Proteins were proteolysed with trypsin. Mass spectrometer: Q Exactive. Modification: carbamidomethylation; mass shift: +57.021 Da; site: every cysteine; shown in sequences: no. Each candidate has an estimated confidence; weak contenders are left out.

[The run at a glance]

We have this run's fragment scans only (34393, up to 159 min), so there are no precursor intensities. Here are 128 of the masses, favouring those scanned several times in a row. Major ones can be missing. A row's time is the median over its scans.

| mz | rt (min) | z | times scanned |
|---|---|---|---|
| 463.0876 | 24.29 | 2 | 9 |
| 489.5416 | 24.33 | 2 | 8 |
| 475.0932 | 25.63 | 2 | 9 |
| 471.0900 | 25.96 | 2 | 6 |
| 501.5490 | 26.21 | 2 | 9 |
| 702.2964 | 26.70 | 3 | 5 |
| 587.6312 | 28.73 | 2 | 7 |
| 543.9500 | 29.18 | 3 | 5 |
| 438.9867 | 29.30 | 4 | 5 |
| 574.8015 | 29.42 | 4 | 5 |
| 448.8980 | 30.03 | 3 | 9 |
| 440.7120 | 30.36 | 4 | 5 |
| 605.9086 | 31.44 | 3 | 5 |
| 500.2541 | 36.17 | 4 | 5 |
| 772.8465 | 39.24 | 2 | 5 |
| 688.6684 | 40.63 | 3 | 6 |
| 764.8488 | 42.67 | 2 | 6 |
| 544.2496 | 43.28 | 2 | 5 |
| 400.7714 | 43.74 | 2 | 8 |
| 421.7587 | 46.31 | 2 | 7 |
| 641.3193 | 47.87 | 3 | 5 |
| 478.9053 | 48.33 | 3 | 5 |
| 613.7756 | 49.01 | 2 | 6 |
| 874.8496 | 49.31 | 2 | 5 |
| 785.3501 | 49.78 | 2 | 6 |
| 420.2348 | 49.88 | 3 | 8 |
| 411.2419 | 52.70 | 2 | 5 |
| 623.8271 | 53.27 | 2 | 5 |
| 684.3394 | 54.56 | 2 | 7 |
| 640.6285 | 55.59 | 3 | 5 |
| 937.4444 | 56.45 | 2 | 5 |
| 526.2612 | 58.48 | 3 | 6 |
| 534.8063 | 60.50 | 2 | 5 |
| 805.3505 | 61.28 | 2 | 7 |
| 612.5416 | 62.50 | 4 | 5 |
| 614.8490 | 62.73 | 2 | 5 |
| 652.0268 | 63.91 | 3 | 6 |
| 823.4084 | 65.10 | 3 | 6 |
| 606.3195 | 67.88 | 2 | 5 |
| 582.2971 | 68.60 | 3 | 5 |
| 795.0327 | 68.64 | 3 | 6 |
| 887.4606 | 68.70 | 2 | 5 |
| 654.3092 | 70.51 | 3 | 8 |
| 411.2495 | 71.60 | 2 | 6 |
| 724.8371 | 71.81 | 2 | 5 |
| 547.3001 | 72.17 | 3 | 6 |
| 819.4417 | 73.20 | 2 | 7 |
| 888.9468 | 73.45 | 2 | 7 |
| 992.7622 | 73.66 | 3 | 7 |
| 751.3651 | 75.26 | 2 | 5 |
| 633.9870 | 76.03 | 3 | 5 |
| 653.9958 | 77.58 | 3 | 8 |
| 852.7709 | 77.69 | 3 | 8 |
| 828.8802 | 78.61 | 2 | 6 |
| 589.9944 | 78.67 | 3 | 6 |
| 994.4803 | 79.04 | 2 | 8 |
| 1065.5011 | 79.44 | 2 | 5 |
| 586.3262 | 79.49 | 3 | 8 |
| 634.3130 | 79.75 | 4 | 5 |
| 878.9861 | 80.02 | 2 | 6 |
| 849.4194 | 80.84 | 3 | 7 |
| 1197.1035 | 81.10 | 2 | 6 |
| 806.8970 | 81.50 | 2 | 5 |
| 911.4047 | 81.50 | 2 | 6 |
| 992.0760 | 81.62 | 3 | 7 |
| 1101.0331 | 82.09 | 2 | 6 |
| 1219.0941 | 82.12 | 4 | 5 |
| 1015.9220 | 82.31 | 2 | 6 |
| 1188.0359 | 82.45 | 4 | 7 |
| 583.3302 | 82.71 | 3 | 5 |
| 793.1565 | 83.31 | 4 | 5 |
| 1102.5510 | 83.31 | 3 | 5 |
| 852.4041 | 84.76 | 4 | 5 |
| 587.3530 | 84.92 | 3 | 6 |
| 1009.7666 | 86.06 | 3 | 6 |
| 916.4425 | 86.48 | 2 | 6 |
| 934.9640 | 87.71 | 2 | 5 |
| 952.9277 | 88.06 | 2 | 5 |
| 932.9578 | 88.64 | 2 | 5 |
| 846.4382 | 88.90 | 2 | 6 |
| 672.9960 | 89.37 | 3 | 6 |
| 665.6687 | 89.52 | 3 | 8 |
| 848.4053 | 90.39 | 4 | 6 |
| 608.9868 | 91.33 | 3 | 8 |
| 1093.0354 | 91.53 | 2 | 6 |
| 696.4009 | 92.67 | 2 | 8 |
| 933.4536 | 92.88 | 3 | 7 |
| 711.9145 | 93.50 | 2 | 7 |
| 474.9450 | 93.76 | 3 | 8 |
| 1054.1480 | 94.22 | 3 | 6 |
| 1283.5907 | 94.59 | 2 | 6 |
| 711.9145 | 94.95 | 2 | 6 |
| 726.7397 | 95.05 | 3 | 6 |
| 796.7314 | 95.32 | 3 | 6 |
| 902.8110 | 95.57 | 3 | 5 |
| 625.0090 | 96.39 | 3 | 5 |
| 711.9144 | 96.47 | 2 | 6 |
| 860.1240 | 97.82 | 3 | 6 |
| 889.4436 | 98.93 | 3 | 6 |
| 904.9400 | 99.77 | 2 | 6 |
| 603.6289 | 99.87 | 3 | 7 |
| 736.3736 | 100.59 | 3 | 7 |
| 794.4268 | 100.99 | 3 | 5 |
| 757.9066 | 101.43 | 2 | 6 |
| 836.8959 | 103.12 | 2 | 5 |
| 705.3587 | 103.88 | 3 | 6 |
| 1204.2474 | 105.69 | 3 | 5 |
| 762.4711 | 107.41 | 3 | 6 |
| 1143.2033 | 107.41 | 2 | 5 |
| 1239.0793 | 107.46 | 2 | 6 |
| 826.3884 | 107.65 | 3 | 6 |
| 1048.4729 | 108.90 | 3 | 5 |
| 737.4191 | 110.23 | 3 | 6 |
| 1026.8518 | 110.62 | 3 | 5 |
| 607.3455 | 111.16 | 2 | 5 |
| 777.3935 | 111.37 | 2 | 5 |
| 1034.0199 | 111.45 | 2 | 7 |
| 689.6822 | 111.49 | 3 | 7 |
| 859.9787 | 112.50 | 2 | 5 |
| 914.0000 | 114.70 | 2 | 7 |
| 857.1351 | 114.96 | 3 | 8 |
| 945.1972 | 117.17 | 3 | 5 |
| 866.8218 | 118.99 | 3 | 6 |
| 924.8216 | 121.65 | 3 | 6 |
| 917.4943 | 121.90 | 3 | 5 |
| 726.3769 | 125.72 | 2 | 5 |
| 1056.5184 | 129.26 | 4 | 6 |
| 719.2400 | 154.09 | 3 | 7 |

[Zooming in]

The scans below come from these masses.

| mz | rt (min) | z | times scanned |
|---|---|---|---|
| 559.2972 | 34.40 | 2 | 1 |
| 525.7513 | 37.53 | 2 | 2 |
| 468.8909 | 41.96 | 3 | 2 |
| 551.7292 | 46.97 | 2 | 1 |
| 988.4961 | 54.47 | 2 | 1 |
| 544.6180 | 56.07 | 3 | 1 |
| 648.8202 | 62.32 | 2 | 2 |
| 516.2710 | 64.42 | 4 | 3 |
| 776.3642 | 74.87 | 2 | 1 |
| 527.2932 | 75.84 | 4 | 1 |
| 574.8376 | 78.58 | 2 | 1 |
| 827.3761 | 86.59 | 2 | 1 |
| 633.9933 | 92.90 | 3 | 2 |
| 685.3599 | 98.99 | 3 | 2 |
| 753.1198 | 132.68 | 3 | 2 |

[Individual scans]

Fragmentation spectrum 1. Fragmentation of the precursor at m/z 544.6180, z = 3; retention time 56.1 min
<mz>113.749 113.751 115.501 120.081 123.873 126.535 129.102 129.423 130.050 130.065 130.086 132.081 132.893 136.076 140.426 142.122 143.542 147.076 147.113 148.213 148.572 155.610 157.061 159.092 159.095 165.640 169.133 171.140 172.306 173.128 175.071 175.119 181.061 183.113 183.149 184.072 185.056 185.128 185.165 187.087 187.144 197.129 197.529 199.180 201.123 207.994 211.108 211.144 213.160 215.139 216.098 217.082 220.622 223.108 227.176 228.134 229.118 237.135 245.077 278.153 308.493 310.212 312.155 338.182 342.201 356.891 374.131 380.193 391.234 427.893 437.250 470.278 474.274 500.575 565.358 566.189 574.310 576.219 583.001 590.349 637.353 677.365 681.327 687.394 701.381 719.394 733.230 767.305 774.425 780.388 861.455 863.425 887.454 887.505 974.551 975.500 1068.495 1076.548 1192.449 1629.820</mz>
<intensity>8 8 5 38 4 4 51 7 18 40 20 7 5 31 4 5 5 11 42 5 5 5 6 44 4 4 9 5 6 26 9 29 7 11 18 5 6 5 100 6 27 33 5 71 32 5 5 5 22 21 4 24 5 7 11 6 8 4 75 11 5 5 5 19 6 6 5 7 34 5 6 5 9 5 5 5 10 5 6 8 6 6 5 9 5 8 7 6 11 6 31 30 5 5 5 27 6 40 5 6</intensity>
Best match: VLDEVTNSSLHVYR
Conf.: very high
Interpreted peaks: 185.165 [a2], 1076.548 [y9], 861.455 [y7], 136.076 [Imm-Y], 175.119 [y1], 975.500 [y8], 213.160 [b2], 338.182 [y2], 774.425 [y6], 574.310 [y4], 687.394 [y5], 437.250 [y3]

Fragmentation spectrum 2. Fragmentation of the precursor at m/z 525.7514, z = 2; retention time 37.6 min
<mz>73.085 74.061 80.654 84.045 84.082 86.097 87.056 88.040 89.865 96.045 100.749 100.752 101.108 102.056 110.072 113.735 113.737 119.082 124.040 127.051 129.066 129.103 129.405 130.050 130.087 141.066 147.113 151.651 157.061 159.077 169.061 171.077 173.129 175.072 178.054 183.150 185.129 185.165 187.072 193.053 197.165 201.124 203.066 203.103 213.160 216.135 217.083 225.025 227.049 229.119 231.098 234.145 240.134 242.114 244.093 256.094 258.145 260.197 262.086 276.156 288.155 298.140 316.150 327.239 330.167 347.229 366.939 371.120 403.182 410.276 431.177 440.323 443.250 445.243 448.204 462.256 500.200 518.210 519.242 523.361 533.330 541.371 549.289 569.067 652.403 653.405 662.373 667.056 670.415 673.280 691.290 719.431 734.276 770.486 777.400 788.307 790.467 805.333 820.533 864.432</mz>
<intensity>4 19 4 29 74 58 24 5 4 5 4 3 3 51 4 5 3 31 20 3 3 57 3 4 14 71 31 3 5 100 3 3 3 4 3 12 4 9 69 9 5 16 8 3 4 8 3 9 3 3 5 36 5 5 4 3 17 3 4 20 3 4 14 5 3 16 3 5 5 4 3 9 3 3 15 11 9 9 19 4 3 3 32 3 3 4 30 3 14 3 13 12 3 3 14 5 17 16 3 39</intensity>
Best match: GESDLSDISK
Conf.: very high
Interpreted peaks: 159.077 [a2], 84.082 [Imm-K-NH3], 187.072 [b2], 86.097 [Imm-L/I], 129.103 [y1-H2O], 102.056 [Imm-E], 864.432 [y8], 234.145 [y2], 549.289 [y5], 147.113 [y1], 662.373 [y6], 84.045 [Imm-E-H2O], 347.229 [y3], 130.087 [y1-NH3], 777.400 [y7], 316.150 [int SDL], 462.256 [y4], 216.135 [y2-H2O], 88.040 [Imm-D], 403.182 [int SDLS], 371.120 [b4-H2O], 298.140 [int SDL-H2O], 169.061 [b2-H2O], 431.177 [int DLSD], 101.108 [Imm-K], 256.094 [b3-H2O]

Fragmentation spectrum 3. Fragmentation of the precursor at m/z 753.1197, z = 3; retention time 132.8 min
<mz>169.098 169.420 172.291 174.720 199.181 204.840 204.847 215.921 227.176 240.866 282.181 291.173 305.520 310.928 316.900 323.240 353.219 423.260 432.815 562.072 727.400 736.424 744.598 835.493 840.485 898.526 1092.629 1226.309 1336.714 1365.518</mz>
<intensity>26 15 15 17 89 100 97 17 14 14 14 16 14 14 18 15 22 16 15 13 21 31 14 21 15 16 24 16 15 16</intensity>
Best match: IIPAIATTTALVSGLVALELYK
Conf.: low
Interpreted peaks: 199.181 [a2], 736.424 [y6], 1092.629 [y10], 353.219 [int PAIA], 835.493 [y7], 423.260 [y3], 282.181 [int IPA], 227.176 [b2]

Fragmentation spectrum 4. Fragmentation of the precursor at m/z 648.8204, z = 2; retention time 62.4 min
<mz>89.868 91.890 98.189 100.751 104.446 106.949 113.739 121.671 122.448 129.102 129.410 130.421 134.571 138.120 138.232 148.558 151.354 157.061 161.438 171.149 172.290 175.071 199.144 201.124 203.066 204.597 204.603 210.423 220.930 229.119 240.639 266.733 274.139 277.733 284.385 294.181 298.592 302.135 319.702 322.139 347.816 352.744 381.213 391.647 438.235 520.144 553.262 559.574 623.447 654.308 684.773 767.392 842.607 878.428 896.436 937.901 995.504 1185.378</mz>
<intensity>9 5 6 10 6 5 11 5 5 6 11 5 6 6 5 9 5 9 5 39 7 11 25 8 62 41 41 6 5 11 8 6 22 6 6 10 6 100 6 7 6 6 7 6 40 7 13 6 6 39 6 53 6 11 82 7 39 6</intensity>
Best match: SDVVELTDGSFK
Conf.: very high
Interpreted peaks: 302.135 [b3], 896.436 [y8], 203.066 [b2], 767.392 [y7], 438.235 [y4], 654.308 [y6], 995.504 [y9], 171.149 [int VV-CO], 199.144 [int VV], 274.139 [a3], 553.262 [y5], 175.071 [a2], 229.119 [int VE], 878.428 [y8-H2O], 294.181 [y2], 201.124 [int VE-CO], 381.213 [y3], 129.102 [y1-H2O]

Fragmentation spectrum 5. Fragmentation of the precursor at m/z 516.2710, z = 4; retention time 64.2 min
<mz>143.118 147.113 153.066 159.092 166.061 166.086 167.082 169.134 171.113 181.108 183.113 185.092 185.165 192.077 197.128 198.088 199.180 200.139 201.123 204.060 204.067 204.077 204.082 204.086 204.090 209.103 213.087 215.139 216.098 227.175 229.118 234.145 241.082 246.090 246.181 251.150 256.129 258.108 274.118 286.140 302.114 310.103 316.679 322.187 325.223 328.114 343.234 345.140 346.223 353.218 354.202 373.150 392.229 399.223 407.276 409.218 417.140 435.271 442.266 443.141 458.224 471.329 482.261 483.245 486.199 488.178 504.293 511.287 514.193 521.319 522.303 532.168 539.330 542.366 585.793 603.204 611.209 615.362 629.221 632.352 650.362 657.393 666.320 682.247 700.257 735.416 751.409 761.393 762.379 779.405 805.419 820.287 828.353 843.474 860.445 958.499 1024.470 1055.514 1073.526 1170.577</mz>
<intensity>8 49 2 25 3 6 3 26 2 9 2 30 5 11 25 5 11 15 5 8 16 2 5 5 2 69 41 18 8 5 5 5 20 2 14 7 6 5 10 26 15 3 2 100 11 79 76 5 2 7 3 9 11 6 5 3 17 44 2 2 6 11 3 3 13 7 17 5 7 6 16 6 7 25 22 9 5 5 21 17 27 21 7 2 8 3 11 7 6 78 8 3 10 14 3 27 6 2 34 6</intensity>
Best match: AHLLSQEIPDDWDAKPVK
Conf.: very high
Interpreted peaks: 322.187 [b3], 328.114 [int PDD], 779.405 [b7], 343.234 [y3], 209.103 [b2], 147.113 [y1], 435.271 [b4], 213.087 [int PD], 1073.526 [y9], 185.092 [int PD-CO], 958.499 [y8], 650.362 [b6], 169.134 [int PV-CO], 159.092 [Imm-W], 197.128 [int PV], 542.366 [y5], 585.793 [y10^2+], 657.393 [y6], 629.221 [int PDDWD], 632.352 [b6-H2O], 504.293 [b5-H2O], 417.140 [int DDW], 522.303 [b5], 200.139 [int AK], 302.114 [int DW], 843.474 [y7], 246.181 [y2], 325.223 [y3-H2O], 471.329 [y4], 751.409 [a7], 199.180 [int LL-CO], 274.118 [int DW-CO], 373.150 [int WDA], 181.108 [a2], 700.257 [int PDDWDA], 216.098 [int SQ], 761.393 [b7-H2O], 514.193 [int PDDW], 251.150 [int HL], 488.178 [int DWDA], 458.224 [int LSQE], 762.379 [b7-NH3], 532.168 [int DDWD], 1170.577 [y10], 345.140 [int SQE], 407.276 [a4], 258.108 [int QE], 198.088 [int SQ-H2O], 227.175 [int LL], 201.123 [int LS], 183.113 [int LS-H2O], 316.679 [b6-H2O^2+], 1055.514 [y9-H2O], 442.266 [int LLSQ]

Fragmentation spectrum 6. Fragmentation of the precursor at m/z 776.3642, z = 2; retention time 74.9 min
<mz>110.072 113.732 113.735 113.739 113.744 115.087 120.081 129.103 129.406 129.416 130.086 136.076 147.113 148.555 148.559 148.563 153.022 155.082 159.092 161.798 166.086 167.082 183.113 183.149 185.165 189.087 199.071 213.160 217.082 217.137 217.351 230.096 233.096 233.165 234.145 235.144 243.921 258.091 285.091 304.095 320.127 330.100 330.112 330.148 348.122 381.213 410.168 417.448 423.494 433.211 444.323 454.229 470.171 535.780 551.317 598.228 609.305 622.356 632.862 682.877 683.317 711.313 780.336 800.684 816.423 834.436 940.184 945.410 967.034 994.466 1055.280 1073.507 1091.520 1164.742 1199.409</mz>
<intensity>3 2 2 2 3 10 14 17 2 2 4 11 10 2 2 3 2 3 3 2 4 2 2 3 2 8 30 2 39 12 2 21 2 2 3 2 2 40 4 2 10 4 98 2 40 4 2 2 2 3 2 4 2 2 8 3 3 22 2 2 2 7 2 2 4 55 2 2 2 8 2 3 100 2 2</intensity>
Best match: DTMIPCPDAGLSFK
Conf.: very high
Interpreted peaks: 1091.520 [y10], 330.112 [b3-H2O], 834.436 [y8], 348.122 [b3], 258.091 [int PC], 217.082 [b2], 199.071 [b2-H2O], 622.356 [y6], 230.096 [int PC-CO], 129.103 [y1-H2O], 120.081 [Imm-F], 320.127 [a3], 147.113 [y1], 189.087 [a2], 551.317 [y5], 994.466 [y9], 454.229 [int PDAGL], 130.086 [y1-NH3], 816.423 [y8-H2O], 381.213 [y3], 1073.507 [y10-H2O], 598.228 [int PCPDAG], 233.096 [int TM], 470.171 [int PCPD]

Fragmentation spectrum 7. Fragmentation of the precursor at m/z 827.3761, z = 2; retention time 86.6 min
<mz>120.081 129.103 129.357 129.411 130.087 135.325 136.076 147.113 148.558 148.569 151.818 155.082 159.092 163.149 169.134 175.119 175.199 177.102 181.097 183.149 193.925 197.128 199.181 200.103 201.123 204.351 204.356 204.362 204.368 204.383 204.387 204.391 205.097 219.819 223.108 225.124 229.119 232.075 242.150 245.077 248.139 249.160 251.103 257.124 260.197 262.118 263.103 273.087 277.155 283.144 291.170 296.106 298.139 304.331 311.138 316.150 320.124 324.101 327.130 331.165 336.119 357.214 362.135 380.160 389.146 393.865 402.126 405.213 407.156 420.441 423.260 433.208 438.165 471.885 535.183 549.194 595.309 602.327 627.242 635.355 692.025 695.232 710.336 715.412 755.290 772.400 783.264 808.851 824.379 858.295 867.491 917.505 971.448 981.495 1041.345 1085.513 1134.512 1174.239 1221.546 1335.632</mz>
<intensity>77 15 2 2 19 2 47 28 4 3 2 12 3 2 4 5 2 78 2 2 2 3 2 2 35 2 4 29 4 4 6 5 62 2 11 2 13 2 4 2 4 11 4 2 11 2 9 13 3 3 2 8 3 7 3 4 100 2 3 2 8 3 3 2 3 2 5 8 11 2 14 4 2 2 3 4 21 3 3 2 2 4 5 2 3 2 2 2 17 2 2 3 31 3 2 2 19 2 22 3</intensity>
Best match: GFDLSYFNDGDYIK
Conf.: very high
Interpreted peaks: 320.124 [b3], 177.102 [a2], 120.081 [Imm-F], 205.097 [b2], 136.076 [Imm-Y], 201.123 [int LS], 971.448 [y8], 147.113 [y1], 1221.546 [y10], 595.309 [y5], 130.087 [y1-NH3], 1134.512 [y9], 824.379 [y7], 129.103 [y1-H2O], 423.260 [y3], 229.119 [int DL], 223.108 [int SY-CO], 249.160 [int YI-CO], 260.197 [y2], 263.103 [int FD], 336.119 [int GDY], 405.213 [a4], 710.336 [y6], 402.126 [int NDGD], 251.103 [int SY], 316.150 [int DLS], 433.208 [b4], 311.138 [int YF], 298.139 [int DLS-H2O], 277.155 [int YI], 283.144 [int YF-CO], 262.118 [int FN]

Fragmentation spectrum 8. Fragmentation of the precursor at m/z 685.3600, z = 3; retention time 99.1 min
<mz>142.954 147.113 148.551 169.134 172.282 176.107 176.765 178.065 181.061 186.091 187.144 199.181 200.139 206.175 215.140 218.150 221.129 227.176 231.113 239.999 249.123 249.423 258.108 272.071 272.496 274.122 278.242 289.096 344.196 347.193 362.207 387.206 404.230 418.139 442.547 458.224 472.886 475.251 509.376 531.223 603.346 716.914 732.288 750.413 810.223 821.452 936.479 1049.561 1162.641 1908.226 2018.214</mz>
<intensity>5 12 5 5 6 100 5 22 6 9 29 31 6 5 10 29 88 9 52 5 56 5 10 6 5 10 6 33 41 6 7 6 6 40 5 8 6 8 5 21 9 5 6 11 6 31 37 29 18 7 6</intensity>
Best match: no peptide assigned

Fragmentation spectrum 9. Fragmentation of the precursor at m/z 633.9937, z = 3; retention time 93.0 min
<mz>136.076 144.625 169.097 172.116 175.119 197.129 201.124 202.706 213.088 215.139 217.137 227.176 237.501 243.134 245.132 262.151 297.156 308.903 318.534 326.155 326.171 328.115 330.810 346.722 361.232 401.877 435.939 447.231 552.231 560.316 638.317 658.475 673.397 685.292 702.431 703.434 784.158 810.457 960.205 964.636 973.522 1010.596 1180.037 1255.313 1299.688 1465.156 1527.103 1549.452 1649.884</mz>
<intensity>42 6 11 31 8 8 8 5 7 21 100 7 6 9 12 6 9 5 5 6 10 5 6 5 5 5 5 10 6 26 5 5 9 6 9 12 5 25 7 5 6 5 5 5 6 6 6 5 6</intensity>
Best match: MLELDPDLYHILANSR
Conf.: very high
Interpreted peaks: 217.137 [a2], 136.076 [Imm-Y], 560.316 [y5], 810.457 [y7], 215.139 [int LE-CO], 245.132 [b2], 326.171 [int LDP], 447.231 [y4], 243.134 [int LE], 673.397 [y6], 175.119 [y1], 213.088 [int DP], 227.176 [int IL], 973.522 [y8], 262.151 [y2], 328.115 [int DPD]

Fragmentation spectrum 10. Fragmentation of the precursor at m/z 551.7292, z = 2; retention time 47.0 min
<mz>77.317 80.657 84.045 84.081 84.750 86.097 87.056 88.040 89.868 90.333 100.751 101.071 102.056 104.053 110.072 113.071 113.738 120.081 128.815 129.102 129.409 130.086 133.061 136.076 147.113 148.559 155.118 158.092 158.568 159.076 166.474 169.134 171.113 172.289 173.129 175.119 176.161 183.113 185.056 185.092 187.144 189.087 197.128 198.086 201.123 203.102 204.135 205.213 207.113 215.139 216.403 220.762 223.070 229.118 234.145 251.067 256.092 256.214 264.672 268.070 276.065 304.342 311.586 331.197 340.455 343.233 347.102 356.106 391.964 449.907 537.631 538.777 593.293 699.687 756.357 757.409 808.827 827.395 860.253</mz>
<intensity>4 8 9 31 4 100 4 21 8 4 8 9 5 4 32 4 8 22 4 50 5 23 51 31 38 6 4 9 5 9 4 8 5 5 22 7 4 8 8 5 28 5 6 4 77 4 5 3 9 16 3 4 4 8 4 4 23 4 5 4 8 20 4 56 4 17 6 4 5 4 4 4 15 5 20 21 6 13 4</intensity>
Best match: DCAYFDPSK
Conf.: very high
Interpreted peaks: 331.197 [y3], 129.102 [y1-H2O], 147.113 [y1], 136.076 [Imm-Y], 84.081 [Imm-K-NH3], 130.086 [y1-NH3], 120.081 [Imm-F], 88.040 [a1], 756.357 [y6], 593.293 [y5], 827.395 [y7], 276.065 [b2], 347.102 [b3], 234.145 [y2]

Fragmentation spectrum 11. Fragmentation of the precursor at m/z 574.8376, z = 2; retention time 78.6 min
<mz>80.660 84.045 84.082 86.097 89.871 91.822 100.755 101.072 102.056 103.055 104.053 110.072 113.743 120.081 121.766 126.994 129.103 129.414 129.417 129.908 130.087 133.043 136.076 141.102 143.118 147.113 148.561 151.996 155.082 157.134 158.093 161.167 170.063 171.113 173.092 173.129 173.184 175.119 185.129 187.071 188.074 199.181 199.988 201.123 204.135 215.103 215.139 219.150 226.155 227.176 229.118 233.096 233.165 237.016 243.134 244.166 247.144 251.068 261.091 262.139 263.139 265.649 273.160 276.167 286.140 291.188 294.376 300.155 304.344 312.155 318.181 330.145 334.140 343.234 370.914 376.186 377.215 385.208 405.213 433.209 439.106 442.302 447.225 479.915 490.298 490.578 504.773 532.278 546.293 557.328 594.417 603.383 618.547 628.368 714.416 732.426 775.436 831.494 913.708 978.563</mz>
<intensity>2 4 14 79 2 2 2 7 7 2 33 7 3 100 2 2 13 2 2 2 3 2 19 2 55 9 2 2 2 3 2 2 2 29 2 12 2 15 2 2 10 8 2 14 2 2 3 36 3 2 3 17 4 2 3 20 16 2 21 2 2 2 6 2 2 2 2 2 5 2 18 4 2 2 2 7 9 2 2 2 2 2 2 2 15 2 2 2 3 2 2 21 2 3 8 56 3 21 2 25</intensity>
Best match: AVFVEILTTR
Conf.: very high
Interpreted peaks: 120.081 [Imm-F], 86.097 [Imm-L/I], 732.426 [y6], 143.118 [a2], 219.150 [int VF-CO], 171.113 [b2], 978.563 [y8], 831.494 [y7], 603.383 [y5], 318.181 [b3], 247.144 [int VF], 490.298 [y4], 175.119 [y1], 201.123 [int VE-CO], 377.215 [y3], 714.416 [y6-H2O], 199.181 [int IL-CO], 102.056 [Imm-E], 376.186 [int FVE], 84.045 [Imm-E-H2O], 215.139 [int LT], 546.293 [b5], 243.134 [int EI], 229.118 [int VE], 276.167 [y2], 158.093 [y1-NH3], 227.176 [int IL]

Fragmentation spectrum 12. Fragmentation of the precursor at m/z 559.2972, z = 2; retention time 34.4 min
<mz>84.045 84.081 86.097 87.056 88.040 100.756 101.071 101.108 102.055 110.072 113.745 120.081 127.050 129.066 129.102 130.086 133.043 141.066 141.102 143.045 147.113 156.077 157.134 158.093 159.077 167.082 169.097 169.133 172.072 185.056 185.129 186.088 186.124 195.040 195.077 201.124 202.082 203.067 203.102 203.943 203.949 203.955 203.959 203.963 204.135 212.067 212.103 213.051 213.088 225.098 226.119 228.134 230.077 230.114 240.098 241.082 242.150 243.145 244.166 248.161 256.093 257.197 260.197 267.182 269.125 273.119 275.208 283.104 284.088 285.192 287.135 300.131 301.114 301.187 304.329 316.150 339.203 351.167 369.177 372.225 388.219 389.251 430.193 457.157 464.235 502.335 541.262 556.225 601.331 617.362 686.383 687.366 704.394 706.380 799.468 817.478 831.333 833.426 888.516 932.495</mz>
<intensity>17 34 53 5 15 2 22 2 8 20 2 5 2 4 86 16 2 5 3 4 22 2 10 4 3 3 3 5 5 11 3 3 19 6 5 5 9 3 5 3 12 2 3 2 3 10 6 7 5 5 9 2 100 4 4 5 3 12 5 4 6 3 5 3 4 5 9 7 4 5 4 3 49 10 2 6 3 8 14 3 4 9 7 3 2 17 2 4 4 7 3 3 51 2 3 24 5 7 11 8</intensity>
Best match: DNAISDLNKK
Conf.: very high
Interpreted peaks: 230.077 [b2], 129.102 [y1-H2O], 86.097 [Imm-L/I], 704.394 [y6], 301.114 [b3], 84.081 [Imm-K-NH3], 817.478 [y7], 147.113 [y1], 502.335 [y4], 130.086 [y1-NH3], 88.040 [a1], 243.145 [int NK], 888.516 [y8], 185.056 [int SD-H2O], 212.067 [b2-H2O], 157.134 [int AI-CO], 275.208 [y2], 202.082 [a2], 389.251 [y3], 283.104 [b3-H2O], 617.362 [y5], 213.051 [b2-NH3], 430.193 [int SDLN], 316.150 [int ISD], 201.124 [int IS], 273.119 [a3], 87.056 [Imm-N], 284.088 [b3-NH3], 158.093 [int NA-CO], 687.366 [y6-NH3], 185.129 [int AI], 203.067 [int SD], 686.383 [y6-H2O], 257.197 [y2-H2O], 799.468 [y7-H2O], 186.088 [int NA], 372.225 [y3-NH3], 101.108 [Imm-K], 228.134 [int LN]

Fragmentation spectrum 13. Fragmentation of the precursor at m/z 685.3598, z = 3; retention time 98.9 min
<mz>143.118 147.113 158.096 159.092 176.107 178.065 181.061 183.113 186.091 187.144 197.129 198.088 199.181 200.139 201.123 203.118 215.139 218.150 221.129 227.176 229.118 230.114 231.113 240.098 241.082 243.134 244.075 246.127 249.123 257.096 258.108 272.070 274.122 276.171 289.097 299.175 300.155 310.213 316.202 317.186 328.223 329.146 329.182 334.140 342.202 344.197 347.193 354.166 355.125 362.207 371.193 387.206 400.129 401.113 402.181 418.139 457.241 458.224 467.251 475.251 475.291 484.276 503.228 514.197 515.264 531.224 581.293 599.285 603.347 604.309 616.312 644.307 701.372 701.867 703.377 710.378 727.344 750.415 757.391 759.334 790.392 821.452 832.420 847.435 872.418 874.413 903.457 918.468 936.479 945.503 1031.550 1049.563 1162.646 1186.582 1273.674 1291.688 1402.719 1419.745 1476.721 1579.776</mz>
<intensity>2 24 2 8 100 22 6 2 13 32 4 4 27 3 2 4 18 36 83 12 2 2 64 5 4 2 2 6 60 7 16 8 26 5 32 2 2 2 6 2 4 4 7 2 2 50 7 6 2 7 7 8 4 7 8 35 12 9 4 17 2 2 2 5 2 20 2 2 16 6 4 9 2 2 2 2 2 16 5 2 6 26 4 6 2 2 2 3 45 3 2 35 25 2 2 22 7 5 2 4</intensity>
Best match: FTILCQELLDAFKQEGK[+14.0157]
Conf.: very low
Interpreted peaks: 221.129 [a2], 231.113 [b2-H2O], 249.123 [b2], 344.197 [b3-H2O], 936.479 [y8], 218.150 [y2], 1049.563 [y9], 418.139 [int CQE], 187.144 [int TI-CO], 289.097 [int CQ], 199.181 [int IL-CO], 274.122 [int LC], 821.452 [y7], 1162.646 [y10], 1291.688 [y11], 531.224 [int LCQE], 215.139 [int TI], 475.251 [y4], 258.108 [int QE], 603.347 [y5], 750.415 [y6], 457.241 [y4-H2O], 227.176 [int IL], 458.224 [y4-NH3], 402.181 [int LCQ], 387.206 [int ILC], 371.193 [int QEL], 347.193 [y3], 362.207 [b3], 1402.719 [y12-NH3], 329.182 [y3-H2O], 246.127 [int LC-CO], 790.392 [y13^2+], 276.171 [int FK], 1419.745 [y12], 240.098 [int QE-H2O], 197.129 [int TI-H2O], 328.223 [int TIL], 1579.776 [y13], 400.129 [int CQE-H2O], 200.139 [y2-H2O], 918.468 [y8-H2O], 230.114 [int QE-CO], 243.134 [int EL], 475.291 [b4], 201.123 [y2-NH3], 710.378 [y12^2+], 310.213 [int TIL-H2O], 701.867 [y12-NH3^2+], 1273.674 [y11-H2O], 701.372 [y12-H2O^2+], 229.118 [int LD], 334.140 [int DAF], 143.118 [y1-H2O], 1031.550 [y9-H2O], 874.413 [b7-H2O], 515.264 [int ILCQ], 300.155 [int LDA], 342.202 [int LLD], 484.276 [int QELL]

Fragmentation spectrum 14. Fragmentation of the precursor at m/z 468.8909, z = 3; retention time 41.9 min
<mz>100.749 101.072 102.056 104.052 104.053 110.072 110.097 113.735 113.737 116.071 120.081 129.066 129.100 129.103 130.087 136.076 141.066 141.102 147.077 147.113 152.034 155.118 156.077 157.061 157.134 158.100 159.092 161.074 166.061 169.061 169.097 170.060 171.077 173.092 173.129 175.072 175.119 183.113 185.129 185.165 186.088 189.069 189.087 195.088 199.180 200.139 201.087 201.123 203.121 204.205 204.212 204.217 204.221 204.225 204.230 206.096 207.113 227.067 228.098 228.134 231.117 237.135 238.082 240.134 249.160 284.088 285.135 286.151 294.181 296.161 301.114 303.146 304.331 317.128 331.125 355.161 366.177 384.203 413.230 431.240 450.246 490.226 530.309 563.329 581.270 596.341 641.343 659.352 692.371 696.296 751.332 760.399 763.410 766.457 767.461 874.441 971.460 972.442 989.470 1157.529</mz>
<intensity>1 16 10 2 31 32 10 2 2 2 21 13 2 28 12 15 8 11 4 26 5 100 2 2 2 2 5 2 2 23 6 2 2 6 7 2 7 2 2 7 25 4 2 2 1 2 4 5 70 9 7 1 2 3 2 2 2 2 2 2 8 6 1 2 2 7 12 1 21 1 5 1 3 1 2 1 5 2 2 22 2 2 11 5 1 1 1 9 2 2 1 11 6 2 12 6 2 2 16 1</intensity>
Best match: VMGQDNTEVHFK
Conf.: very high
Interpreted peaks: 203.121 [a2], 110.072 [Imm-H], 104.053 [Imm-M], 129.103 [y1-H2O], 147.113 [y1], 431.240 [y3], 294.181 [y2], 120.081 [Imm-F], 101.072 [Imm-Q], 989.470 [y8], 130.087 [y1-NH3], 530.309 [y4], 760.399 [y6], 102.056 [Imm-E], 659.352 [y5], 231.117 [b2], 874.441 [y7], 301.114 [int GQD], 366.177 [int EVH], 384.203 [int VHF], 971.460 [y8-H2O], 413.230 [y3-H2O], 331.125 [int DNT], 972.442 [y8-NH3], 641.343 [y5-H2O], 317.128 [int MGQ], 1157.529 [y10-NH3]

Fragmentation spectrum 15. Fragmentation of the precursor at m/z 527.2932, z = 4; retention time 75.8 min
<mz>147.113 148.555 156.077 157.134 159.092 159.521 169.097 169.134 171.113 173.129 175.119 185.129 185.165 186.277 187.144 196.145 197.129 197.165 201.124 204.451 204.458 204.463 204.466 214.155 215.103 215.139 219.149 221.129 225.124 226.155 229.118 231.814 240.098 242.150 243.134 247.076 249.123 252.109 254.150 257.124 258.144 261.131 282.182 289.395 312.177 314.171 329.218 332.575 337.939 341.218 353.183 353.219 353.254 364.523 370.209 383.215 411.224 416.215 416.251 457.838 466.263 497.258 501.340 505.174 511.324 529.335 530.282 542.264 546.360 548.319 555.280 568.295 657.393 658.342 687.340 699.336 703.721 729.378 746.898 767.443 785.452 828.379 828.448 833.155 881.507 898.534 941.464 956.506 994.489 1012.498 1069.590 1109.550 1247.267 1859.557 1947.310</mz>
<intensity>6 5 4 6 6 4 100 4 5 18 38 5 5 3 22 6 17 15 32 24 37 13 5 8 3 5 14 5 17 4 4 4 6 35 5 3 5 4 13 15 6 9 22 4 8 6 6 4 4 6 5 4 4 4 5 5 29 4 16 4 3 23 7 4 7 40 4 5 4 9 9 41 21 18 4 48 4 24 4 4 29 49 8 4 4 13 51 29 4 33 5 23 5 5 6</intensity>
Best match: KISSIQQIVPALEMANAHR
Conf.: very high
Interpreted peaks: 941.464 [y8], 828.379 [y7], 699.336 [y6], 568.295 [y5], 529.335 [b5], 175.119 [y1], 1012.498 [y9], 411.224 [int PALE], 785.452 [b7], 497.258 [y4], 1109.550 [y10], 282.182 [int PAL], 657.393 [b6], 416.251 [b4], 257.124 [int ANA], 898.534 [b8], 555.280 [y10^2+], 312.177 [y2], 511.324 [b5-H2O], 501.340 [a5], 329.218 [b3], 314.171 [int ALE], 341.218 [int QIV], 383.215 [y3], 542.264 [int PALEM], 370.209 [int IQQ], 416.215 [int SSIQ], 994.489 [y9-H2O], 881.507 [b8-NH3], 767.443 [b7-H2O]

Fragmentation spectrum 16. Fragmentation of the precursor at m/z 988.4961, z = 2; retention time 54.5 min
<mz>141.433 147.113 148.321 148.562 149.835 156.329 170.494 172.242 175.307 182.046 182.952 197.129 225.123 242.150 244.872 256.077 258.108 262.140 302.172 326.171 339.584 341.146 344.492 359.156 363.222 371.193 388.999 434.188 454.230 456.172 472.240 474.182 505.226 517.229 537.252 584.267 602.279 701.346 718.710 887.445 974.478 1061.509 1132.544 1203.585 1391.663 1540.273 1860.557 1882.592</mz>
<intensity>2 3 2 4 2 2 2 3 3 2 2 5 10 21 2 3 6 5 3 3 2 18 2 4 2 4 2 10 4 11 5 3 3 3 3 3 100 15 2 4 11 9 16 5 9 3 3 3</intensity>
Best match: IQETLSTAASSSVVPAGDDK
Conf.: very high
Interpreted peaks: 602.279 [y6], 242.150 [b2], 341.146 [int PAGD], 1132.544 [y12], 701.346 [y7], 974.478 [y10], 456.172 [int PAGDD], 434.188 [y4], 225.123 [b2-NH3], 1061.509 [y11], 1391.663 [y15], 258.108 [int QE], 197.129 [int VP], 1203.585 [y13], 262.140 [y2], 472.240 [b4], 454.230 [b4-H2O], 371.193 [b3], 887.445 [y9], 359.156 [y3-H2O], 584.267 [y6-H2O], 147.113 [y1], 302.172 [int TLS], 505.226 [y5]

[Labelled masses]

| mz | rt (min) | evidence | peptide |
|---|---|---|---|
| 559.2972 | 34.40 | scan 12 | DNAISDLNKK |
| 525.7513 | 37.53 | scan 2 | GESDLSDISK |
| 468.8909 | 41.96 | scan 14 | VMGQDNTEVHFK |
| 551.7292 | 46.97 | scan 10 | DCAYFDPSK |
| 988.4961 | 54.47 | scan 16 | IQETLSTAASSSVVPAGDDK |
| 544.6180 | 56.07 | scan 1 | VLDEVTNSSLHVYR |
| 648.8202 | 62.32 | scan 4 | SDVVELTDGSFK |
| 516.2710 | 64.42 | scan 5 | AHLLSQEIPDDWDAKPVK |
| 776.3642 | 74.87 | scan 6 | DTMIPCPDAGLSFK |
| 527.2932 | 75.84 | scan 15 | KISSIQQIVPALEMANAHR |
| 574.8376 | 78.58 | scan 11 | AVFVEILTTR |
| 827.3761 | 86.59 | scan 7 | GFDLSYFNDGDYIK |
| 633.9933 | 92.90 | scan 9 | MLELDPDLYHILANSR |
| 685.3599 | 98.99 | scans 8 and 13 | FTILCQELLDAFKQEGK[+14.0157] (only a guess) |
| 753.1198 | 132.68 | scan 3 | IIPAIATTTALVSGLVALELYK (uncertain) |